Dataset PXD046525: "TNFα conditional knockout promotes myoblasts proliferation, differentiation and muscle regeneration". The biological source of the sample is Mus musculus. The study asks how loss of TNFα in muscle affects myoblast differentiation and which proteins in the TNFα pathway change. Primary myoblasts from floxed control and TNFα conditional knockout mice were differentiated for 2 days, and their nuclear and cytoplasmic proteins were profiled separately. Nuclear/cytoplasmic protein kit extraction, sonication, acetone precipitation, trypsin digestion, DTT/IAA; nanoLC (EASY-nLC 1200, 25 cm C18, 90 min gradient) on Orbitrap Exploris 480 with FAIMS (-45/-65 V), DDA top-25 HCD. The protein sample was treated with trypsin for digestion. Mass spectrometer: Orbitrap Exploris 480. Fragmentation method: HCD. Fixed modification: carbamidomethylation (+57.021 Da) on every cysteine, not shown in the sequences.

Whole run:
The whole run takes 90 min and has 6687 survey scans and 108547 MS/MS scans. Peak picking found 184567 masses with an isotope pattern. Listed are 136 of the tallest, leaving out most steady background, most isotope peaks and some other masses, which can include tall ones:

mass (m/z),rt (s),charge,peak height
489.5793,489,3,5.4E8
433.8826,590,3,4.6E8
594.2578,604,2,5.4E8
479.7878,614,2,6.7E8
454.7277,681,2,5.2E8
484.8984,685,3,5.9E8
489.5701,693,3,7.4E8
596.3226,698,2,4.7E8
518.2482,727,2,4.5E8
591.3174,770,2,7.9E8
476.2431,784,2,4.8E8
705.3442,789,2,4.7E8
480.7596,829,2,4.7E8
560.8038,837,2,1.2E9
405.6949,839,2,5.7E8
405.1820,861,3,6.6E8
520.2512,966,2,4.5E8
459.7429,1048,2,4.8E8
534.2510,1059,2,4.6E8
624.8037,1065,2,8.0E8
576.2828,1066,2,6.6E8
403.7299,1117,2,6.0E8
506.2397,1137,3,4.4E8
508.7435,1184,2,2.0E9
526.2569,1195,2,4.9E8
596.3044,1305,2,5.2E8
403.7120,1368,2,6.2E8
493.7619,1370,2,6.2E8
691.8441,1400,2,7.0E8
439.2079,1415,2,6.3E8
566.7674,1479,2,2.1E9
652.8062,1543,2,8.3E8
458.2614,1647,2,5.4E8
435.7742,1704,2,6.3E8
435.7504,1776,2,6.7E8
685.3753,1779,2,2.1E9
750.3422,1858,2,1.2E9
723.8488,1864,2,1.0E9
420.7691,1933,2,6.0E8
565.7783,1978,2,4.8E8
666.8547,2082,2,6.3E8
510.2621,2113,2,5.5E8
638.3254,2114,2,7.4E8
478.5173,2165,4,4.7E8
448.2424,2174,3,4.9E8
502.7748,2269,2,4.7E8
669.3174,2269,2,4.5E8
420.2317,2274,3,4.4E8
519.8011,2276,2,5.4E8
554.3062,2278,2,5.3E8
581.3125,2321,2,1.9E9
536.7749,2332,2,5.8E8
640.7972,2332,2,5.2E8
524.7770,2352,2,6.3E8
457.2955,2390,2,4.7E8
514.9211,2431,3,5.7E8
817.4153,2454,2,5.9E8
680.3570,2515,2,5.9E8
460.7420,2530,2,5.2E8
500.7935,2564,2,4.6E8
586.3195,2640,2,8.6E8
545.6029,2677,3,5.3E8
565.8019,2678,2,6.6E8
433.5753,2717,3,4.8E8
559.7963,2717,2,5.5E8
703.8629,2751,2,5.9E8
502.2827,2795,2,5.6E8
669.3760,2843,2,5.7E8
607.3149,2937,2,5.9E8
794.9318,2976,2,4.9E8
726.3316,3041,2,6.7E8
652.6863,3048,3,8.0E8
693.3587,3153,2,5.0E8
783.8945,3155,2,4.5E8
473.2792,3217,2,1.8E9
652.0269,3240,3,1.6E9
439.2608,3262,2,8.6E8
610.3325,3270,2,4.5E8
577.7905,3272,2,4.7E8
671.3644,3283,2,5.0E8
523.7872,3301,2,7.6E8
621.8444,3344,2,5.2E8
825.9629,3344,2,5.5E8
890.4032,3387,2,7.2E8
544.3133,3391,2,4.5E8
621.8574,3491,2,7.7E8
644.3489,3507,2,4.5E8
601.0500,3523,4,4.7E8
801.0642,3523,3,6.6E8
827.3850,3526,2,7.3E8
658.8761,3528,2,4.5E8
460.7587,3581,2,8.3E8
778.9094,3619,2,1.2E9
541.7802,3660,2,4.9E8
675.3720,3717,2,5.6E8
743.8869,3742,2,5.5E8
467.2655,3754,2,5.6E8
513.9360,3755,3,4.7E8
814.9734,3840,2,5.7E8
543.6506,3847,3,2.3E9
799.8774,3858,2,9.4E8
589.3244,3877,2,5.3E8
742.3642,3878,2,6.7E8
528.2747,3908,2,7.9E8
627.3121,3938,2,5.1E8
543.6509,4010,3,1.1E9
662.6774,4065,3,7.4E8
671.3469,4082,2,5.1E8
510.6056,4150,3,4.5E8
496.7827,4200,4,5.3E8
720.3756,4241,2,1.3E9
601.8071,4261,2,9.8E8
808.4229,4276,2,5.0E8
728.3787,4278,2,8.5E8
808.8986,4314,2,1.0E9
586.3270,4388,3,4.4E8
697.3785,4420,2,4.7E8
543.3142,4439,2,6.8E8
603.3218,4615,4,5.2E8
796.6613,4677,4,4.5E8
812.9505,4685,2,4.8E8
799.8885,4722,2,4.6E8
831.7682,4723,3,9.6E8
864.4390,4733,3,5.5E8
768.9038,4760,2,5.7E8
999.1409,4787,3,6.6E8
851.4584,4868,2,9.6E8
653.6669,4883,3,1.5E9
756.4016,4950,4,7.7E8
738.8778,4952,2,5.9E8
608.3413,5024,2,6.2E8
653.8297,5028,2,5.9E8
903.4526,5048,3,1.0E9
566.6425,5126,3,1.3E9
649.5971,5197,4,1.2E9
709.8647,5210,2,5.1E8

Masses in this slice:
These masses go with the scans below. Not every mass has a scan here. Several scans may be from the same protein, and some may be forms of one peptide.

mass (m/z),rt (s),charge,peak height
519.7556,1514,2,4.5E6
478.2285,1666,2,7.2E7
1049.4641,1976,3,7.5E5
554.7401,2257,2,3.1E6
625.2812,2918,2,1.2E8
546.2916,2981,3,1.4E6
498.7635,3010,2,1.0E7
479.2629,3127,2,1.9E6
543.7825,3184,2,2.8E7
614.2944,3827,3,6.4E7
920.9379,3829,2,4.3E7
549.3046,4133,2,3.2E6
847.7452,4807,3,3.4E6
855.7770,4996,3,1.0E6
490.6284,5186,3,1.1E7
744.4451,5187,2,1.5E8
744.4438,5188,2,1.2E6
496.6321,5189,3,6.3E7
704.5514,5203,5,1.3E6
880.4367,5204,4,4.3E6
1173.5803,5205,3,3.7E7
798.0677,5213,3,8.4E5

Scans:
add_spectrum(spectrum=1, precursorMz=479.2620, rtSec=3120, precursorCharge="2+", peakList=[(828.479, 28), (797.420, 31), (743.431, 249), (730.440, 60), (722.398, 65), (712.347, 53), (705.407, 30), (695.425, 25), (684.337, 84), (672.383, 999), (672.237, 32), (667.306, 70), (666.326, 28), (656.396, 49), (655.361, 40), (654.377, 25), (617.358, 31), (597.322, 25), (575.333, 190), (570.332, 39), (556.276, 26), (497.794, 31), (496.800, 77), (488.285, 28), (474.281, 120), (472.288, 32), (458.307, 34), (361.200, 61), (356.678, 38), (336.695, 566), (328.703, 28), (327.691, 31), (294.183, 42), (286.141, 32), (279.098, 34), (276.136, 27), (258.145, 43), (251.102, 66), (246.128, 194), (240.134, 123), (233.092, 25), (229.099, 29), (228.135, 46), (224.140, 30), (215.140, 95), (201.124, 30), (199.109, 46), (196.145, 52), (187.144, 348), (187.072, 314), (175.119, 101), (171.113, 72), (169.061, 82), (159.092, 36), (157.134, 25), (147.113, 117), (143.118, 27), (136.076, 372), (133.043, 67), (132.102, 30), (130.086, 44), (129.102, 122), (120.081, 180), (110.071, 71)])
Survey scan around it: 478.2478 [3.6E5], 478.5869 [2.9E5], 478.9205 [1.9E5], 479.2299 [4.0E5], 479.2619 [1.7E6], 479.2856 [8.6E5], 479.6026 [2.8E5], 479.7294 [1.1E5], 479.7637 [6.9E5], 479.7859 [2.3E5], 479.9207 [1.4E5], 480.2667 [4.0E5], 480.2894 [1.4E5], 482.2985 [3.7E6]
Top hit: EGVPTLWR
Confidence: secure
Runners-up: n/a
From: Mitochondrial 2-oxoglutarate/malate carrier protein (Slc25a11, Q9CR62)
Labelled peaks: y5 672.38 | y5^2 336.70 | internal-TL-CO 187.14 | b2 187.07 | y4 575.33 | y3 474.28 | y1 175.12 | internal-TL 215.14 | b2-H2O 169.06 | internal-PT-CO 171.11 | y2 361.20 | internal-PT 199.11 | a3 258.15 | y5-NH3 655.36 | immonium W 159.09 | b3 286.14 | y5-H2O^2 327.69 | y7 828.48 | b6 597.32 | y5-H2O 654.38

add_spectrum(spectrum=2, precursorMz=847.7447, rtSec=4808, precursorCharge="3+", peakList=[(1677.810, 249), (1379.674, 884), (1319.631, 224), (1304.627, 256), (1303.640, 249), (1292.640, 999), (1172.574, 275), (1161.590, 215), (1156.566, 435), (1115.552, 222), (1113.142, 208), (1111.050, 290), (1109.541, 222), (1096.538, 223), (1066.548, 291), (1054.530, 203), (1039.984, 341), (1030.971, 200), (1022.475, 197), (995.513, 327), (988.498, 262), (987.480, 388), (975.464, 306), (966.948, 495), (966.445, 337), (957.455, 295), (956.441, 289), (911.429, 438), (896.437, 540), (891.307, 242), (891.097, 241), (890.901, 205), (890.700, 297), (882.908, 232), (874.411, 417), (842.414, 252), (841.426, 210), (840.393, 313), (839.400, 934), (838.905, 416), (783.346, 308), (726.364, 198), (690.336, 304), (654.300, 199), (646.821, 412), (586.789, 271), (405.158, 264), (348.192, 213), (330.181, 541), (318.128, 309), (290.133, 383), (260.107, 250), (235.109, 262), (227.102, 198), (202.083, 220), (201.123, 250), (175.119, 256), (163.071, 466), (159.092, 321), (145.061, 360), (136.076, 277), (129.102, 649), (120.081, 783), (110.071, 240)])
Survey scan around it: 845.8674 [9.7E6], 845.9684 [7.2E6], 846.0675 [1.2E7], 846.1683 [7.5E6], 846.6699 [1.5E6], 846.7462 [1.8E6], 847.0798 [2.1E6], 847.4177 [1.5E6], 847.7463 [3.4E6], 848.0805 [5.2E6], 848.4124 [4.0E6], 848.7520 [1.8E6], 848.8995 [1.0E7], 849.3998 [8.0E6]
Top hit: KLADQCTGLQGFLVFHSFGGGTGSG
Confidence: probable
Runners-up: n/a
From: Tubulin alpha-1B chain (Tuba1b, P05213) (or a close relative)
Labelled peaks: immonium F 120.08 | y2 163.07 | b8 874.41 | y2-H2O 145.06 | b21^2 1111.05 | b11 1172.57 | b11^2 586.79 | immonium H 110.07 | b12 1319.63 | b10 1115.55 | y3-H2O 202.08

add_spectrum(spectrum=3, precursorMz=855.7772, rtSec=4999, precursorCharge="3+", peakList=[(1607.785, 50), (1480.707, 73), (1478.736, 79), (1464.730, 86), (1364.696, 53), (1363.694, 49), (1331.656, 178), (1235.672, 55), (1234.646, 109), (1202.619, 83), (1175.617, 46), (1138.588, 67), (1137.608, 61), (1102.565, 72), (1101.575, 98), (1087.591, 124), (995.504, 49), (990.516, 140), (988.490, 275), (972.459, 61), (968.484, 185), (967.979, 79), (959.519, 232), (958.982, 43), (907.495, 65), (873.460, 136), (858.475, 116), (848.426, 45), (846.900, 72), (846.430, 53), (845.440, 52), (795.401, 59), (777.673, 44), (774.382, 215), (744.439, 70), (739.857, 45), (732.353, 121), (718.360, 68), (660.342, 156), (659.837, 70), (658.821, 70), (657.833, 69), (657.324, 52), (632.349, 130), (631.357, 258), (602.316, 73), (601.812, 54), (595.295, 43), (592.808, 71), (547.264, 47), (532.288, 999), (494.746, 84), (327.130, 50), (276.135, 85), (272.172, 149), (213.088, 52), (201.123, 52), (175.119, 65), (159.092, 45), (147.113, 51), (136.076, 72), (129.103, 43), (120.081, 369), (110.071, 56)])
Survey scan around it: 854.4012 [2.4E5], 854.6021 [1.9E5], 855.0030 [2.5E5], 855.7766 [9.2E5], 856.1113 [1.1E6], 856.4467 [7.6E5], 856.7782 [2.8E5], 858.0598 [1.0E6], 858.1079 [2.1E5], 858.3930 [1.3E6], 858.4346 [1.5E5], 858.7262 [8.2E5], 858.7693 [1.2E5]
Top hit: RFDGALNVDLTEFQTNLVPYPR
Confidence: secure
Runners-up: n/a
From: Tubulin alpha-1B chain (Tuba1b, P05213) (or a close relative)
Labelled peaks: y4 532.29 | immonium F 120.08 | b9 988.49 | y5 631.36 | y8 959.52 | b7 774.38 | b12 1331.66 | b6 660.34 | y2 272.17 | b8 873.46 | a6 632.35 | y9 1087.59 | y7 858.48 | y10 1234.65 | b10 1101.58 | y12 1464.73 | internal-FQ 276.14 | b9^2 494.75 | b11 1202.62 | b17^2 967.98 | b13 1478.74 | b11^2 isotope 602.32 | immonium Y 136.08 | b11-H2O^2 592.81 | y6 744.44 | b12-NH3^2 657.83 | b20-H2O^2 1138.59 | y1 175.12 | b11^2 601.81 | y11 isotope 1364.70 | b12-H2O^2 657.32 | y11 1363.69 | b5 547.26 | b13^2 739.86 | b17-H2O^2 958.98

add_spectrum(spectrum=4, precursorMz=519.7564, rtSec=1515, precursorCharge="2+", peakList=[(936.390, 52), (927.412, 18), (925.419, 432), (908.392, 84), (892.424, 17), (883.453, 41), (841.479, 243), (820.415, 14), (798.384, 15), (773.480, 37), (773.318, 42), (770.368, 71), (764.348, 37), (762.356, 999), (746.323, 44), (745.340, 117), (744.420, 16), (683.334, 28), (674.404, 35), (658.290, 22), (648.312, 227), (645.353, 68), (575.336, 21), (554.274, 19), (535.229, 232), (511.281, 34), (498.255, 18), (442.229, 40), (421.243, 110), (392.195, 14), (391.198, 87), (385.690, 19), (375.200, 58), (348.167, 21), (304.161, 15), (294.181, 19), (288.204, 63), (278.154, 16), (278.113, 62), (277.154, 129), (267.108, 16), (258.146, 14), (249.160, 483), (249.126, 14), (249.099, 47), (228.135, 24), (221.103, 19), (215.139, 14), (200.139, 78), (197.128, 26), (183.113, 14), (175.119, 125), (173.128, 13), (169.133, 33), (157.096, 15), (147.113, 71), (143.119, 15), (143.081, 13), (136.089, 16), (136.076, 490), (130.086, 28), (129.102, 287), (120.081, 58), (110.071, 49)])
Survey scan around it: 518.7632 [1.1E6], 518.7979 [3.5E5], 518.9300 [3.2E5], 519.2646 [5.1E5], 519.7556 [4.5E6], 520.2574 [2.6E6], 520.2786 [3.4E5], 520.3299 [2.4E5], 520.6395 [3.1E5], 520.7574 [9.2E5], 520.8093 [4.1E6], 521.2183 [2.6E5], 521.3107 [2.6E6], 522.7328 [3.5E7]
Top hit: IYNLCAER
Confidence: secure
Runners-up: n/a
From: Phosphatidylinositol 3,4,5-trisphosphate 3-phosphatase and dual-specificity protein phosphatase PTEN (Pten, O08586)
Labelled peaks: y6 762.36 | immonium Y 136.08 | a2 249.16 | y7 925.42 | y4 535.23 | y5 648.31 | b2 277.15 | y1 175.12 | b3 391.20 | y7-NH3 908.39 | internal-NL-CO 200.14 | internal-YN 278.11 | y3 375.20 | internal-NL 228.14 | y2 304.16

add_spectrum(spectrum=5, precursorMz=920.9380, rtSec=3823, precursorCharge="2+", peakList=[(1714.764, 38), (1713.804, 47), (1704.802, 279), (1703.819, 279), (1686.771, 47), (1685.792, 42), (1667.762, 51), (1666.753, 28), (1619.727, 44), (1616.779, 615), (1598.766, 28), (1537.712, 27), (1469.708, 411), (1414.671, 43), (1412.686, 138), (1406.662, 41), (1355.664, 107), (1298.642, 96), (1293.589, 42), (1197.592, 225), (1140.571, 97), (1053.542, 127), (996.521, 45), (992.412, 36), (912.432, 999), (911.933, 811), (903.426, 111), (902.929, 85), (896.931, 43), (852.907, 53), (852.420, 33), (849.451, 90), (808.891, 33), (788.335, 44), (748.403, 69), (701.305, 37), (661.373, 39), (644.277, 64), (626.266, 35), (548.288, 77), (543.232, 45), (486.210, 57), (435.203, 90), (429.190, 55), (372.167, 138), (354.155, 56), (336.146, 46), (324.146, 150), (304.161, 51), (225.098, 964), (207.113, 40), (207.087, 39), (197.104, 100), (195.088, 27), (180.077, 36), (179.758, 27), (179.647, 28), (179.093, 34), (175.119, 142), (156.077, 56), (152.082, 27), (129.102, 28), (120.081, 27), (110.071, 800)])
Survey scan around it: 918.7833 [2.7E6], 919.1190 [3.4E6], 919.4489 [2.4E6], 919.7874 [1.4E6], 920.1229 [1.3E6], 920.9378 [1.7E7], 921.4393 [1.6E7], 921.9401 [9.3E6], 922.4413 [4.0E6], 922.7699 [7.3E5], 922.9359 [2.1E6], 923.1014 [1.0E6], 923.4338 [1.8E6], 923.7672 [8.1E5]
Top hit: HSFGGGTGSGFTSLLMER
Confidence: secure
Runners-up: n/a
From: Tubulin alpha-1B chain (Tuba1b, P05213) (or a close relative)
Labelled peaks: p-NH3^2 912.43 | b2 225.10 | p-H2O^2 911.93 | immonium H 110.07 | y16 1616.78 | y15 1469.71 | y17 1703.82 | y11 1197.59 | y1 175.12 | b3 372.17 | y14 1412.69 | y9 1053.54 | y13 1355.66 | a2 197.10 | y10 1140.57 | y12 1298.64 | y3 435.20 | y7 849.45 | y4 548.29 | y6 748.40 | b7 644.28 | b5 486.21 | b3-H2O 354.16 | b4 429.19 | b17 isotope 1667.76 | y2 304.16 | y17-NH3 1686.77 | b6 543.23 | y8 996.52 | b9 788.34 | b14 1293.59 | y17-H2O 1685.79 | b15 1406.66 | b2-H2O 207.09 | y5 661.37 | b8 701.31 | b7-H2O 626.27 | y16^2 808.89 | y16-H2O 1598.77 | b17 1666.75 | b16 1537.71 | immonium F 120.08

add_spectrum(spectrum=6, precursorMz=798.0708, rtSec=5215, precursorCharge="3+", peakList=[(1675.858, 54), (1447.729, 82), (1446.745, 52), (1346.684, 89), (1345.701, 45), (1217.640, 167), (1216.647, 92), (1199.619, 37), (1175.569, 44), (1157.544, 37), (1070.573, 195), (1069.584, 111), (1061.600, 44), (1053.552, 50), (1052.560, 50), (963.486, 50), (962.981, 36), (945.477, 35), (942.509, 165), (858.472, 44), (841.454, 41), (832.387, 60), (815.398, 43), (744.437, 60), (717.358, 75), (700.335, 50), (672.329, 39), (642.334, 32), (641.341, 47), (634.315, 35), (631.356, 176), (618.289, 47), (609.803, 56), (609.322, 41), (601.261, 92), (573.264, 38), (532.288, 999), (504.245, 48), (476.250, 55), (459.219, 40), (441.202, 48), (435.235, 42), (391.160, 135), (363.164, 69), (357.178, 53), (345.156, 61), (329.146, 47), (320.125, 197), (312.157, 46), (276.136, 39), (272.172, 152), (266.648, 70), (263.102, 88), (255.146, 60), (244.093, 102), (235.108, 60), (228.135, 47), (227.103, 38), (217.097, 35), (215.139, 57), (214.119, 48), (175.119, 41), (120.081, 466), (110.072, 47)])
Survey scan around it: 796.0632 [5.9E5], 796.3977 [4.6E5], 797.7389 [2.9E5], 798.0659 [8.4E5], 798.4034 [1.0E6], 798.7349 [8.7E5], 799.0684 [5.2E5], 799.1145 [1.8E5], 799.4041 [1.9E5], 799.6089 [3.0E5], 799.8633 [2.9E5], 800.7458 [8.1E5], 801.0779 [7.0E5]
Compared with scan 3, the neutral mass is about 173.12 Da lighter. The peaks in common include that scan's y1, y2, y4, y5 and y6.
Top hit: FDGALNVDLTEFQTN(-nh3)LVPYPR
Confidence: favoured
Runners-up: n/a
From: Tubulin alpha-1B chain (Tuba1b, P05213) (or a close relative), if the peptide is right
Labelled peaks: y4 532.29 | immonium F 120.08 | b3 320.13 | y9 1070.57 | y5 631.36 | y10 1217.64 | y8 942.51 | y2 272.17 | b4 391.16 | internal-DGA 244.09 | b6-NH3 601.26 | y11 1346.68 | b2 263.10 | y12 1447.73 | b7 717.36 | y4^2 266.65 | a4 363.16 | b8 832.39 | y2-NH3 255.15 | a2 235.11 | y6 744.44 | internal-LT 215.14 | a5 476.25 | y14 1675.86 | internal-DGAL 357.18 | b7-NH3 700.34 | y9-NH3 1053.55 | y9-H2O 1052.56 | internal-NV 214.12 | b5 504.25 | internal-LN 228.14 | internal-NVD 329.15 | b6 618.29 | internal-TN(-nh3)L 312.16 | b11 1175.57 | y3 435.24 | y10^2 609.32 | y7 841.45 | y1 175.12 | internal-FQ 276.14 | y10-H2O 1199.62 | b11-H2O 1157.54 | b9 945.48

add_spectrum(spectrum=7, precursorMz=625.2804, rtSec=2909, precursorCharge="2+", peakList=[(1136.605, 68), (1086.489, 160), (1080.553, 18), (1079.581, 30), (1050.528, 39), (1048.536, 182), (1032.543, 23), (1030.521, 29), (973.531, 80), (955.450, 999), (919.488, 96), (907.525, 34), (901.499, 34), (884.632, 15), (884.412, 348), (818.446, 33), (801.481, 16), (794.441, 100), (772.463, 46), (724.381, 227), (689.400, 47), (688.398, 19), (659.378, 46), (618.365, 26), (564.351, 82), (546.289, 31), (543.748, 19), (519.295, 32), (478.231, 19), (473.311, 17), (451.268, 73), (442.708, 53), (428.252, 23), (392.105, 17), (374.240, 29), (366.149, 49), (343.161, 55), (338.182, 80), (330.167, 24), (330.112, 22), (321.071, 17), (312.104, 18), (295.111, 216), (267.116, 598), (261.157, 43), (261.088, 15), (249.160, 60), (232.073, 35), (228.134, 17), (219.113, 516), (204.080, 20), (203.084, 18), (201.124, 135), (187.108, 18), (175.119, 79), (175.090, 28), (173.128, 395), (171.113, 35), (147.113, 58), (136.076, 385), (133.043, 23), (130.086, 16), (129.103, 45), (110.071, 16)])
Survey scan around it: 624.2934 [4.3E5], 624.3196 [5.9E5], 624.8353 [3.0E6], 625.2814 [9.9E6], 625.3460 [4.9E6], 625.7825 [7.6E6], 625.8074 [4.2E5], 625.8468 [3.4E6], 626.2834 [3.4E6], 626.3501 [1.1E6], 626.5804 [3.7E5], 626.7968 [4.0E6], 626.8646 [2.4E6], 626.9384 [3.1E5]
Top hit: YMACCLLYR
Confidence: secure
Runners-up: n/a
From: Tubulin alpha-1B chain (Tuba1b, P05213) (or a close relative)
Labelled peaks: y7 955.45 | a2 267.12 | immonium Y 136.08 | y6 884.41 | y5 724.38 | b2 295.11 | y8 1086.49 | y4 564.35 | y2 338.18 | y1 175.12 | y3 451.27 | y6^2 442.71 | b3 366.15 | internal-AC 232.07 | internal-MA-CO 175.09 | immonium C(cam) 133.04 | internal-AC-CO 204.08 | y7^2 478.23 | y8^2 543.75 | internal-MA 203.08 | internal-ACC 392.11 | internal-CC 321.07
Another precursor seems to contribute: TVETEAVQMLK [z=2] - y1 147.11 | b2 201.12 | b3 330.17 | y4 519.30 | y5 618.37 | y6 689.40 | y7 818.45 | y8 919.49 | y9 1048.54

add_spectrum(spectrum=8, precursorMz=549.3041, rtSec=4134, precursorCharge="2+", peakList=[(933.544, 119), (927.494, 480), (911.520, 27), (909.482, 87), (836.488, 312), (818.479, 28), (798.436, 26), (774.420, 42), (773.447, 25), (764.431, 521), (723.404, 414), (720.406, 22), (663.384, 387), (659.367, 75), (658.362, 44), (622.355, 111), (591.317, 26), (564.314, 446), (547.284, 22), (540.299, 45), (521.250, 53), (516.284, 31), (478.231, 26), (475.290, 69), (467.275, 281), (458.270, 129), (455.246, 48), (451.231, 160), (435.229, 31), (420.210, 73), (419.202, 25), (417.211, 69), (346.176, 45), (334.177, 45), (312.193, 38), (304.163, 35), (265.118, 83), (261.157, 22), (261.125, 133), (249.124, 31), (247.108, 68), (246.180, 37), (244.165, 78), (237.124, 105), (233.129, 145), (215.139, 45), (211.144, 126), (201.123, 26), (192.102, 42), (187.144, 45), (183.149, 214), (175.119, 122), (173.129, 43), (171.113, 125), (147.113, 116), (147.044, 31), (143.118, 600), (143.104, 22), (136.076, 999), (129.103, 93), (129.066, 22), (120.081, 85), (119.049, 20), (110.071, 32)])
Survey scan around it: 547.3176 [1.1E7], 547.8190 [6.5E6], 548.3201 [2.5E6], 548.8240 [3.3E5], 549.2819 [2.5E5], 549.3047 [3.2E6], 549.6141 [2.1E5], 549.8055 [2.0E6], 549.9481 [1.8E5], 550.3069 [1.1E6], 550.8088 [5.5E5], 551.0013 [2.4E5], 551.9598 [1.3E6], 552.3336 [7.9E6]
Top hit: GIYTVLFER
Confidence: secure
Runners-up: n/a
From: Mitochondrial 2-oxoglutarate/malate carrier protein (Slc25a11, Q9CR62)
Labelled peaks: immonium Y 136.08 | a2 143.12 | y6 764.43 | y7 927.49 | y4 564.31 | y5 663.38 | y3 451.23 | b2 171.11 | y1 175.12 | internal-YT-CO 237.12 | y7-H2O 909.48 | immonium F 120.08 | internal-YT 265.12 | b4-H2O 417.21 | internal-YT-H2O 247.11 | y7-H2O^2 455.25 | p-H2O^2 540.30 | b3 334.18 | internal-TV-CO 173.13 | y2 304.16 | b5-H2O 516.28 | b4 435.23 | internal-TV 201.12 | y4-NH3 547.28

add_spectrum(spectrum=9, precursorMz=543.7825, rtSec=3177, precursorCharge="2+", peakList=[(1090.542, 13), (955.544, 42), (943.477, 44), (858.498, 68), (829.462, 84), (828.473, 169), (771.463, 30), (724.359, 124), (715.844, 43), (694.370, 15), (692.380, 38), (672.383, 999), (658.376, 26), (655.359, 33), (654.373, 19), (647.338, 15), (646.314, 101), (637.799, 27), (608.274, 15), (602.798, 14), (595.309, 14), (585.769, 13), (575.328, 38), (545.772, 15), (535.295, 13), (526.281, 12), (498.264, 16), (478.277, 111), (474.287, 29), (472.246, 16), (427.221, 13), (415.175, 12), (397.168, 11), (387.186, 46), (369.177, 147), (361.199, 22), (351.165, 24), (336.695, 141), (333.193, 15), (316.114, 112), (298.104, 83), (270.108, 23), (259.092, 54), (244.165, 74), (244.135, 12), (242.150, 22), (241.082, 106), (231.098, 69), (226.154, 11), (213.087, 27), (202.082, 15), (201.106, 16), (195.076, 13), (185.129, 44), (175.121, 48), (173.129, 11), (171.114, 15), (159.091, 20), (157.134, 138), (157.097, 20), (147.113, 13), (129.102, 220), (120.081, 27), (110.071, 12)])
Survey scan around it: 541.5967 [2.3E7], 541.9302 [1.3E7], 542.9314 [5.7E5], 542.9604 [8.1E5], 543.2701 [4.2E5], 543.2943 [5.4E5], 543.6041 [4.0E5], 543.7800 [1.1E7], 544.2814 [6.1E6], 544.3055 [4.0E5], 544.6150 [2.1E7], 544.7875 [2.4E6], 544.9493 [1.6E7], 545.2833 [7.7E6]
Relative to scan 1, this peptide measures about 129.04 Da heavier. Shared peaks include that scan's y1, y2, y3, y4, y5, y5^2 and y7. Moved by the same mass: that scan's b2 to 316.11 (b3 here).
Top hit: EEGVPTLWR
Confidence: secure
Runners-up: n/a
From: Mitochondrial 2-oxoglutarate/malate carrier protein (Slc25a11, Q9CR62)
Labelled peaks: y5 672.38 | internal-GV-CO 129.10 | y7 828.47 | y5^2 336.70 | b3 316.11 | b2-H2O 241.08 | b3-H2O 298.10 | a2 231.10 | b2 259.09 | y1 175.12 | y4 575.33 | y5-NH3 655.36 | y3 474.29 | y2 361.20 | internal-GV 157.10 | immonium W 159.09 | y5-H2O 654.37 | b4-H2O 397.17
Another precursor seems to contribute: MPSLEVSVPK [z=2] - y1 147.11 | y2 244.17 | y6 658.38 | y7 771.46 | y8 858.50 | y9 955.54

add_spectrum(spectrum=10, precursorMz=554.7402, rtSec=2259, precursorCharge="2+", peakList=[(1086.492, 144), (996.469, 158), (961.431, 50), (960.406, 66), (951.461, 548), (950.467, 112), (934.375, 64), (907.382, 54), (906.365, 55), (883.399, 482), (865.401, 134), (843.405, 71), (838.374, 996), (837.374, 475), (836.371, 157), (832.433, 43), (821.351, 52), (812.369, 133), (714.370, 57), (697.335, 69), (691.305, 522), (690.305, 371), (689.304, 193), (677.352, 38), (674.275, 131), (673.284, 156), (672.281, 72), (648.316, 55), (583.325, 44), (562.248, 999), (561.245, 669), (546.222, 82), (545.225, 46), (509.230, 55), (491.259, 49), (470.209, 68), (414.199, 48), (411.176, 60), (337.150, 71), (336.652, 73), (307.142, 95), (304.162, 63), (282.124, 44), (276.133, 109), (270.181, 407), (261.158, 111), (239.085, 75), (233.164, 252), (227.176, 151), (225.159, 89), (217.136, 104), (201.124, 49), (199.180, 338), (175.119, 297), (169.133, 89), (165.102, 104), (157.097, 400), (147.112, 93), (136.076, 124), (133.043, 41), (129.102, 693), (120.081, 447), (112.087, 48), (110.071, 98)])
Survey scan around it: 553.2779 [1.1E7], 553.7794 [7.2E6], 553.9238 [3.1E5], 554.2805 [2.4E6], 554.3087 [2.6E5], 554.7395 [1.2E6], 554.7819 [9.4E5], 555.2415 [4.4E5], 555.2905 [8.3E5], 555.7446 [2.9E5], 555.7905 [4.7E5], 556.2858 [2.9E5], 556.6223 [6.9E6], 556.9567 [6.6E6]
Top hit: unidentified

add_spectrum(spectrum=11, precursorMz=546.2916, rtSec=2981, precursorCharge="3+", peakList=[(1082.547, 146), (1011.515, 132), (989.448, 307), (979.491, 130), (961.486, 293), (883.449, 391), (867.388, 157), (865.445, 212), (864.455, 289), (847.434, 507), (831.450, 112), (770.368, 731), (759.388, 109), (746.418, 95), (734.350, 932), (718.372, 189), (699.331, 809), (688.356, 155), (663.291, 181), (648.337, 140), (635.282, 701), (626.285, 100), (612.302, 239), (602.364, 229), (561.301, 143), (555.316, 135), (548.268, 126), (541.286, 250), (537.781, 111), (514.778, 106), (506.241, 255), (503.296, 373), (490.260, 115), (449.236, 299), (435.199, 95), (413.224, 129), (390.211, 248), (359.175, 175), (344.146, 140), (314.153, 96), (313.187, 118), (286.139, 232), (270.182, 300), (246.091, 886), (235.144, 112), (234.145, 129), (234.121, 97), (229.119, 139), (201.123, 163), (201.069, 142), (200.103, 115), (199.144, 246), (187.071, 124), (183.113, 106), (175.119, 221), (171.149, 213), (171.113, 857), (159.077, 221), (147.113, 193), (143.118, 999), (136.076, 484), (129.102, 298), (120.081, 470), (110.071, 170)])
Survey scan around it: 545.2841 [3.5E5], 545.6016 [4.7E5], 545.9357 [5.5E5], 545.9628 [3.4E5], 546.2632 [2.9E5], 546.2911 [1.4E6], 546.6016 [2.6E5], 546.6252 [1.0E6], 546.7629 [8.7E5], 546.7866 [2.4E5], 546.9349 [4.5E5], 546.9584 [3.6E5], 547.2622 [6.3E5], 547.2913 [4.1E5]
Top hit: AVVVN(deam)AAQLASYSQSK
Confidence: probable
Runners-up: n/a
From: Mitochondrial 2-oxoglutarate/malate carrier protein (Slc25a11, Q9CR62)
Labelled peaks: a2 143.12 | b2 171.11 | y6 699.33 | y7 770.37 | immonium Y 136.08 | y8 883.45 | b3 270.18 | y4 449.24 | y1-H2O 129.10 | y5 612.30 | internal-VN(deam)A 286.14 | y8-H2O 865.45 | y1 147.11 | y10 1082.55 | b6 555.32 | y9 1011.52 | y2 234.15 | internal-AQL 313.19

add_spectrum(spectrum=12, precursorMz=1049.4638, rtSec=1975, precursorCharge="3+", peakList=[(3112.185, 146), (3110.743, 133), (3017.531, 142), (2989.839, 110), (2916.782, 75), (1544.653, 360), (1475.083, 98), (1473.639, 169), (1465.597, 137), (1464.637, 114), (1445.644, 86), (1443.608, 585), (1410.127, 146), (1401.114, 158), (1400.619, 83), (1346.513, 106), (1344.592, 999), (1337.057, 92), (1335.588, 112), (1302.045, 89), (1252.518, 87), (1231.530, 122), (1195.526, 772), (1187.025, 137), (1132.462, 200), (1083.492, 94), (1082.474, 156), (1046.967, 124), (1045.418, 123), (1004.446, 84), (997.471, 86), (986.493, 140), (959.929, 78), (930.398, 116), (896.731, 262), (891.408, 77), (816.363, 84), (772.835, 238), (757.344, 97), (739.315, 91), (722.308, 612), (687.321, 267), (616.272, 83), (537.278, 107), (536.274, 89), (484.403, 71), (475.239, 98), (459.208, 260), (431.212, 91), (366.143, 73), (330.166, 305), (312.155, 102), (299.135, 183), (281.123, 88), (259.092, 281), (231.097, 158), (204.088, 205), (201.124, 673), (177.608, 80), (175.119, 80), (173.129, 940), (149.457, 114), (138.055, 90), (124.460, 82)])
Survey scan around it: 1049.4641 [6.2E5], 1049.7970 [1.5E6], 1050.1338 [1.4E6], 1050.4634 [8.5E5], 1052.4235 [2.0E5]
Top hit: TVEEPSNPEASSSTSVTPDVSDNEPDHYR
Confidence: secure
Runners-up: n/a
From: Phosphatidylinositol 3,4,5-trisphosphate 3-phosphatase and dual-specificity protein phosphatase PTEN (Pten, O08586)
Labelled peaks: y25^2 1344.59 | a2 173.13 | y22^2 1195.53 | b2 201.12 | y12^2 722.31 | y12 1443.61 | y13 1544.65 | b3 330.17 | internal-EE 259.09 | y5 687.32 | b4 459.21 | y13^2 772.84 | y9 1132.46 | internal-PSN 299.14 | y27^2 1473.64 | y26-NH3^2 isotope 1401.11 | internal-EE-CO 231.10 | y20^2 1082.47 | y22-NH3^2 1187.03 | y19^2 1046.97 | y8 1045.42 | y10 1231.53 | y7 930.40 | y27-H2O^2 1464.64 | y25-H2O^2 1335.59 | b3-H2O 312.16 | y3 475.24 | b7 757.34 | a4 431.21 | b7-H2O 739.32 | internal-PSN-H2O 281.12 | y6 816.36 | y10^2 616.27 | y26-NH3^2 1400.62 | y1 175.12 | y17^2 959.93

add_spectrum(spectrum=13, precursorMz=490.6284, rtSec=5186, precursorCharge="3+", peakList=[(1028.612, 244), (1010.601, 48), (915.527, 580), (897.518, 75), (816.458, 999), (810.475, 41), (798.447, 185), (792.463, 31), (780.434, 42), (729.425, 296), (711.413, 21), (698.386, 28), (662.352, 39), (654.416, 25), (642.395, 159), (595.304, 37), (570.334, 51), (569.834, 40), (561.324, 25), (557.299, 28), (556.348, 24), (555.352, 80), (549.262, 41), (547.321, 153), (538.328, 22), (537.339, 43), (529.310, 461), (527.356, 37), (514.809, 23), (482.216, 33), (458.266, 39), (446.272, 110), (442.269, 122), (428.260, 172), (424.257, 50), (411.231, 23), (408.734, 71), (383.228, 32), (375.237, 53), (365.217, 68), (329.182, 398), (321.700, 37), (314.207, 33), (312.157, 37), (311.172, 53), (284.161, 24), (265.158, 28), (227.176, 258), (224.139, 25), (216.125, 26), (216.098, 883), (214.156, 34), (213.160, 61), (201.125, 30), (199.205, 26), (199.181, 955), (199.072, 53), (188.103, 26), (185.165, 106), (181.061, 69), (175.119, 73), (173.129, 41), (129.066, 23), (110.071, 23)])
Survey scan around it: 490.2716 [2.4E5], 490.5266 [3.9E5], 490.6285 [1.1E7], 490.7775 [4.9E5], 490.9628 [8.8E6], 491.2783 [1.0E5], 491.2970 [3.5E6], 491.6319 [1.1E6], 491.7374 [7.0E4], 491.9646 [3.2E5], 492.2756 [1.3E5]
Top hit: no peptide assigned

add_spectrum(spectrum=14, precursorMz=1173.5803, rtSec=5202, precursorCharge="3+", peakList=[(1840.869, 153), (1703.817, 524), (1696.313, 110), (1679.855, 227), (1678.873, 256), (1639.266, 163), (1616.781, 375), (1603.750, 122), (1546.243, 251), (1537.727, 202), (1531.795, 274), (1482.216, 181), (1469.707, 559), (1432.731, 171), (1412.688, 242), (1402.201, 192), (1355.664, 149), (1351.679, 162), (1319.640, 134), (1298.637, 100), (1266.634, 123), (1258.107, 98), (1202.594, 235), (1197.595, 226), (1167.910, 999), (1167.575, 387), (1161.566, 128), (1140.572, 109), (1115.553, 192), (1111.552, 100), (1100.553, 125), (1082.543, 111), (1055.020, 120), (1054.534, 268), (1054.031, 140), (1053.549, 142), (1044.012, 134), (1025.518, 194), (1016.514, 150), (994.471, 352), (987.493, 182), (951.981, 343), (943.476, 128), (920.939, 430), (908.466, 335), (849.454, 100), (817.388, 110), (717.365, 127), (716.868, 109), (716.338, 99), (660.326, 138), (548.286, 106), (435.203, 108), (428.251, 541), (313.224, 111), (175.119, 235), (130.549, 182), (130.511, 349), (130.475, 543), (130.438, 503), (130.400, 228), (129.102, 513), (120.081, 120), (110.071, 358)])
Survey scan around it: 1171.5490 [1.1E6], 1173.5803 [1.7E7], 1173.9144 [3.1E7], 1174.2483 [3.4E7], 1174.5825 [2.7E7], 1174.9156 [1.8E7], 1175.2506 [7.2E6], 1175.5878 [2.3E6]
Relative to scan 2, the neutral mass is about 977.51 Da heavier. The peaks in common include scan 2's b10 and b12. Moved by the same mass: scan 2's y2 to 1140.57 (y10 here).
Top hit: KLADQCTGLQGFLVFHSFGGGTGSGFTSLLMER
Confidence: secure
Runners-up: n/a
From: Tubulin alpha-1B chain (Tuba1b, P05213) (or a close relative)
Labelled peaks: p-NH3^3 1167.91 | y15 1469.71 | b4 428.25 | y17 1703.82 | y18^2 920.94 | p-H2O^3 1167.58 | y16 1616.78 | immonium H 110.07 | y19^2 994.47 | b17^2 951.98 | b16^2 908.47 | b14 1531.80 | b19^2 isotope 1054.53 | b15 1678.87 | y29^2 1546.24 | y14 1412.69 | y1 175.12 | y23^2 1202.59 | y11 1197.60 | y29-NH3^2 1537.73 | b18^2 1025.52 | y27^2 1402.20 | b10 1115.55 | b9 987.49 | y28^2 1482.22 | b13 1432.73 | y31^2 1639.27 | y26^2 1351.68 | y18 1840.87 | b18-H2O^2 1016.51 | y13 1355.66 | y9 1053.55 | b19^2 1054.03 | b12^2 660.33 | y20^2 1044.01 | b12 1319.64 | b17-NH3^2 943.48 | b22^2 1161.57 | b13^2 isotope 717.37 | y21^2 1100.55 | y24^2 1266.63 | y30^2 1603.75 | immonium F 120.08 | b20^2 1082.54 | b3 313.22 | b7 817.39 | b13^2 716.87 | y10 1140.57 | y3 435.20 | y4 548.29 | y12 1298.64 | y7 849.45 | b6 716.34 | y24-NH3^2 1258.11

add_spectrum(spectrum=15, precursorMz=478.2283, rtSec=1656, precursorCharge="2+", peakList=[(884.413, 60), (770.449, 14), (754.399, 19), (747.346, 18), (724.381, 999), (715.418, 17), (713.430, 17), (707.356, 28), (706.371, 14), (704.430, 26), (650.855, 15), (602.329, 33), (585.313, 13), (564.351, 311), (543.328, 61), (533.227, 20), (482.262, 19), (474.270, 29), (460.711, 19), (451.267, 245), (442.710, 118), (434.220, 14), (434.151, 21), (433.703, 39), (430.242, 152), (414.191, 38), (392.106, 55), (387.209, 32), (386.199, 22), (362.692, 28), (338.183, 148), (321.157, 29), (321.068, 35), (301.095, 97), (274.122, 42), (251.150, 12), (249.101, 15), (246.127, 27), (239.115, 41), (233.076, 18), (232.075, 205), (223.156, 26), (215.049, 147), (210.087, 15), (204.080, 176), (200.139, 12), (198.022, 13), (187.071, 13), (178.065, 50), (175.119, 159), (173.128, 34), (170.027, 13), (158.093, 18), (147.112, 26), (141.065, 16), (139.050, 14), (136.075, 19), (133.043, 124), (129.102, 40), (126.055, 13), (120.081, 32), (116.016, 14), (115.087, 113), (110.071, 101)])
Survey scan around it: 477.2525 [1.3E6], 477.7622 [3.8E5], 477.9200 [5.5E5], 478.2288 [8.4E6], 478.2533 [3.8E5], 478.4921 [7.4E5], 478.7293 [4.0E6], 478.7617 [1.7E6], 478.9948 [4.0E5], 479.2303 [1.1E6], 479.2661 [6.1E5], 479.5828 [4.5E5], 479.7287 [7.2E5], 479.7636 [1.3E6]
Compared with scan 7, this peptide measures about 294.10 Da lighter. Shared peaks include that scan's y1, y2, y3, y4, y5, y6 and y6^2.
Top hit: ACCLLYR
Confidence: secure
Runners-up: n/a
From: Tubulin alpha-1B chain (Tuba1b, P05213) (or a close relative)
Labelled peaks: y5 724.38 | y4 564.35 | y3 451.27 | b2 232.08 | a2 204.08 | y1 175.12 | y2 338.18 | immonium C(cam) 133.04 | y6^2 442.71 | y6 884.41 | b3 392.11 | internal-CL 274.12 | internal-CC 321.07 | internal-CLL 387.21 | y2-NH3 321.16 | y5-NH3 707.36 | y5^2 362.69 | internal-CL-CO 246.13 | internal-CCL 434.15 | immonium Y 136.08 | y1-NH3 158.09

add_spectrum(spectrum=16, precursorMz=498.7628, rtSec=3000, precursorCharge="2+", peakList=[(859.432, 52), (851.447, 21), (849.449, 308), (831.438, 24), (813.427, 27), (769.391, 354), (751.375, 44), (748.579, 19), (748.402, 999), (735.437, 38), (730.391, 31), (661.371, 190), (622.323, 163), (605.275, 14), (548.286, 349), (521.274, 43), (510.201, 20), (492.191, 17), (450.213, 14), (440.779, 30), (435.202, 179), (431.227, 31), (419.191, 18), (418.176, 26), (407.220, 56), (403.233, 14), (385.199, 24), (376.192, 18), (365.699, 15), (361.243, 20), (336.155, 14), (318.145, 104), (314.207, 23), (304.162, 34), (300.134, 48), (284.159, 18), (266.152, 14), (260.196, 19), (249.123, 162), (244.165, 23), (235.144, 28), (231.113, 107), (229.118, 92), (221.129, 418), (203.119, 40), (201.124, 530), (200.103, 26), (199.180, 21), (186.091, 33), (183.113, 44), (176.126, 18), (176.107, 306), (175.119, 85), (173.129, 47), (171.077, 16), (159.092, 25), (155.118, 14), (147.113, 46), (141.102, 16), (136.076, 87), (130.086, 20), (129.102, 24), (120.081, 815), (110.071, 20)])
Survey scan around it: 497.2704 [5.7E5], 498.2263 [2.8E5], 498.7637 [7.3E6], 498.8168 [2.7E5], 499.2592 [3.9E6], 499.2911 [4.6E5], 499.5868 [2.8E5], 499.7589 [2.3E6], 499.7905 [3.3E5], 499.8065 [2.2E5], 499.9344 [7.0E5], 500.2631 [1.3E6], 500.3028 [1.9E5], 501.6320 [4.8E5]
Against scan 5, this peptide measures about 844.35 Da lighter. Shared peaks include that scan's y1, y2, y3, y4, y5, y6 and y7.
Top hit: FTSLLMER
Confidence: secure
Runners-up: n/a
From: Tubulin alpha-1B chain (Tuba1b, P05213) (or a close relative)
Labelled peaks: y6 748.40 | immonium F 120.08 | internal-SL 201.12 | a2 221.13 | y4 548.29 | y7 849.45 | y5 661.37 | y3 435.20 | b2 249.12 | b2-H2O 231.11 | b3-H2O 318.15 | y1 175.12 | internal-SL-CO 173.13 | internal-SL-H2O 183.11 | y2 304.16 | b4-H2O 431.23 | y6-H2O 730.39 | y3-NH3 418.18 | y7-H2O 831.44 | internal-SLL 314.21 | y6-H2O^2 365.70 | b3 336.16

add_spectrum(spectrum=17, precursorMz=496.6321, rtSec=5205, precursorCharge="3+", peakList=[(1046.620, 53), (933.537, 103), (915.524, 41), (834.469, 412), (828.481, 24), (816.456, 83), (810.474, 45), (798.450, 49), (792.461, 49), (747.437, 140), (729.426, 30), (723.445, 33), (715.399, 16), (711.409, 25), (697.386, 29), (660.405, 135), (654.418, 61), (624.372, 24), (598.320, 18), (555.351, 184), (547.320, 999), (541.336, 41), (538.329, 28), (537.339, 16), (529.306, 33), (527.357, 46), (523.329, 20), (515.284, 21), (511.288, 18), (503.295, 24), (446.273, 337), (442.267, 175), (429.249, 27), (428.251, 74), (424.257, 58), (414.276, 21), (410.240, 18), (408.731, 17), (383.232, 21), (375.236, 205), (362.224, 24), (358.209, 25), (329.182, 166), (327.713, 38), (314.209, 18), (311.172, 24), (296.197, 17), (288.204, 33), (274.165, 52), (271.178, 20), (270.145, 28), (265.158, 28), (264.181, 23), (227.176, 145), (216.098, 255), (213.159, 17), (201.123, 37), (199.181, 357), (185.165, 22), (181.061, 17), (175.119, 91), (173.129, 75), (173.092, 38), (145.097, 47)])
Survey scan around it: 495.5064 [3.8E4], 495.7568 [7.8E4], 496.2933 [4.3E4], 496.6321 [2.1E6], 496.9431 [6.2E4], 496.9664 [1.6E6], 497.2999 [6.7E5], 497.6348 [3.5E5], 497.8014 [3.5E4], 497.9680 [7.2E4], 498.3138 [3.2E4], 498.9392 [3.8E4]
Top hit: LISQIVSSITASLR
Confidence: secure
Runners-up: n/a
From: Tubulin alpha-1B chain (Tuba1b, P05213) (or a close relative)
Labelled peaks: y5 547.32 | y8 834.47 | a2 199.18 | y4 446.27 | internal-SQ 216.10 | y3 375.24 | b5 555.35 | b4 442.27 | internal-ISQ 329.18 | b2 227.18 | y7 747.44 | y6 660.41 | y9 933.54 | y1 175.12 | y8-H2O 816.46 | internal-IS-CO 173.13 | internal-SQIV 428.25 | b6 654.42 | b4-H2O 424.26 | y10 1046.62 | y5^2 274.17 | internal-TA-CO 145.10 | a5 527.36 | b8-H2O 810.47 | y9-H2O 915.52 | internal-TA 173.09 | internal-IS 201.12 | b7-H2O 723.45 | y2 288.20 | y5-H2O 529.31 | y7-H2O 729.43 | b5-NH3 538.33 | y5-H2O^2 265.16 | y4-NH3 429.25 | y3-NH3 358.21 | b8 828.48 | internal-ISQ-H2O 311.17 | internal-IV-CO 185.17 | y2-NH3 271.18 | b3 314.21 | internal-IV 213.16 | y8-H2O^2 408.73 | b3-H2O 296.20 | b5-H2O 537.34

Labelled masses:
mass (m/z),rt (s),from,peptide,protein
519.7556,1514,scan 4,IYNLCAER,Pten
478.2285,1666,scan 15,ACCLLYR,Tuba1b (or a close relative)
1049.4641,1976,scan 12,TVEEPSNPEASSSTSVTPDVSDNEPDHYR,Pten
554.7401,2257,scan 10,not assigned,-
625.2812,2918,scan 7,YMACCLLYR,Tuba1b (or a close relative)
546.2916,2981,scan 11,AVVVN(deam)AAQLASYSQSK,Slc25a11
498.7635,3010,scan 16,FTSLLMER,Tuba1b (or a close relative)
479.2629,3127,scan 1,EGVPTLWR,Slc25a11
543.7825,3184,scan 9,EEGVPTLWR,Slc25a11
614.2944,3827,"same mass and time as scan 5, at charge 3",HSFGGGTGSGFTSLLMER,Tuba1b (or a close relative)
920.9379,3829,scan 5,HSFGGGTGSGFTSLLMER,Tuba1b (or a close relative)
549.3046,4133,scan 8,GIYTVLFER,Slc25a11
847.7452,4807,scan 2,KLADQCTGLQGFLVFHSFGGGTGSG,Tuba1b (or a close relative)
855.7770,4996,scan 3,RFDGALNVDLTEFQTNLVPYPR,Tuba1b (or a close relative)
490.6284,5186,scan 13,not assigned,-
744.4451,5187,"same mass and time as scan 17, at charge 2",LISQIVSSITASLR,Tuba1b (or a close relative)
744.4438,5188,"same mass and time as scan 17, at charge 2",LISQIVSSITASLR,Tuba1b (or a close relative)
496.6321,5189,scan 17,LISQIVSSITASLR,Tuba1b (or a close relative)
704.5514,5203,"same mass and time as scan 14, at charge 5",KLADQCTGLQGFLVFHSFGGGTGSGFTSLLMER,Tuba1b (or a close relative)
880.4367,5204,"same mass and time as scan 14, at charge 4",KLADQCTGLQGFLVFHSFGGGTGSGFTSLLMER,Tuba1b (or a close relative)
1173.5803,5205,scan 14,KLADQCTGLQGFLVFHSFGGGTGSGFTSLLMER,Tuba1b (or a close relative)
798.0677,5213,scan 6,FDGALNVDLTEFQTN(-nh3)LVPYPR (uncertain),"Tuba1b (or a close relative), if the peptide is right"

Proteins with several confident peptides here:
- Scans 1, 8, 9 and 11: 4 peptides of Mitochondrial 2-oxoglutarate/malate carrier protein (Slc25a11, Q9CR62). These scans cover residues 100-108, 174-182 and 191-206 of its 314 residues.
- Scans 2, 3, 5, 7, 14, 15, 16 and 17: 8 peptides of Tubulin alpha-1B chain (Tuba1b, P05213). These scans cover residues 124-156, 230-264 and 312-320 of its 451 residues. Each could also come from a close relative. Scan 6 may belong here too.
- Scans 4 and 12: 2 peptides of Phosphatidylinositol 3,4,5-trisphosphate 3-phosphatase and dual-specificity protein phosphatase PTEN (Pten, O08586). These scans cover residues 67-74 and 350-378 of its 403 residues.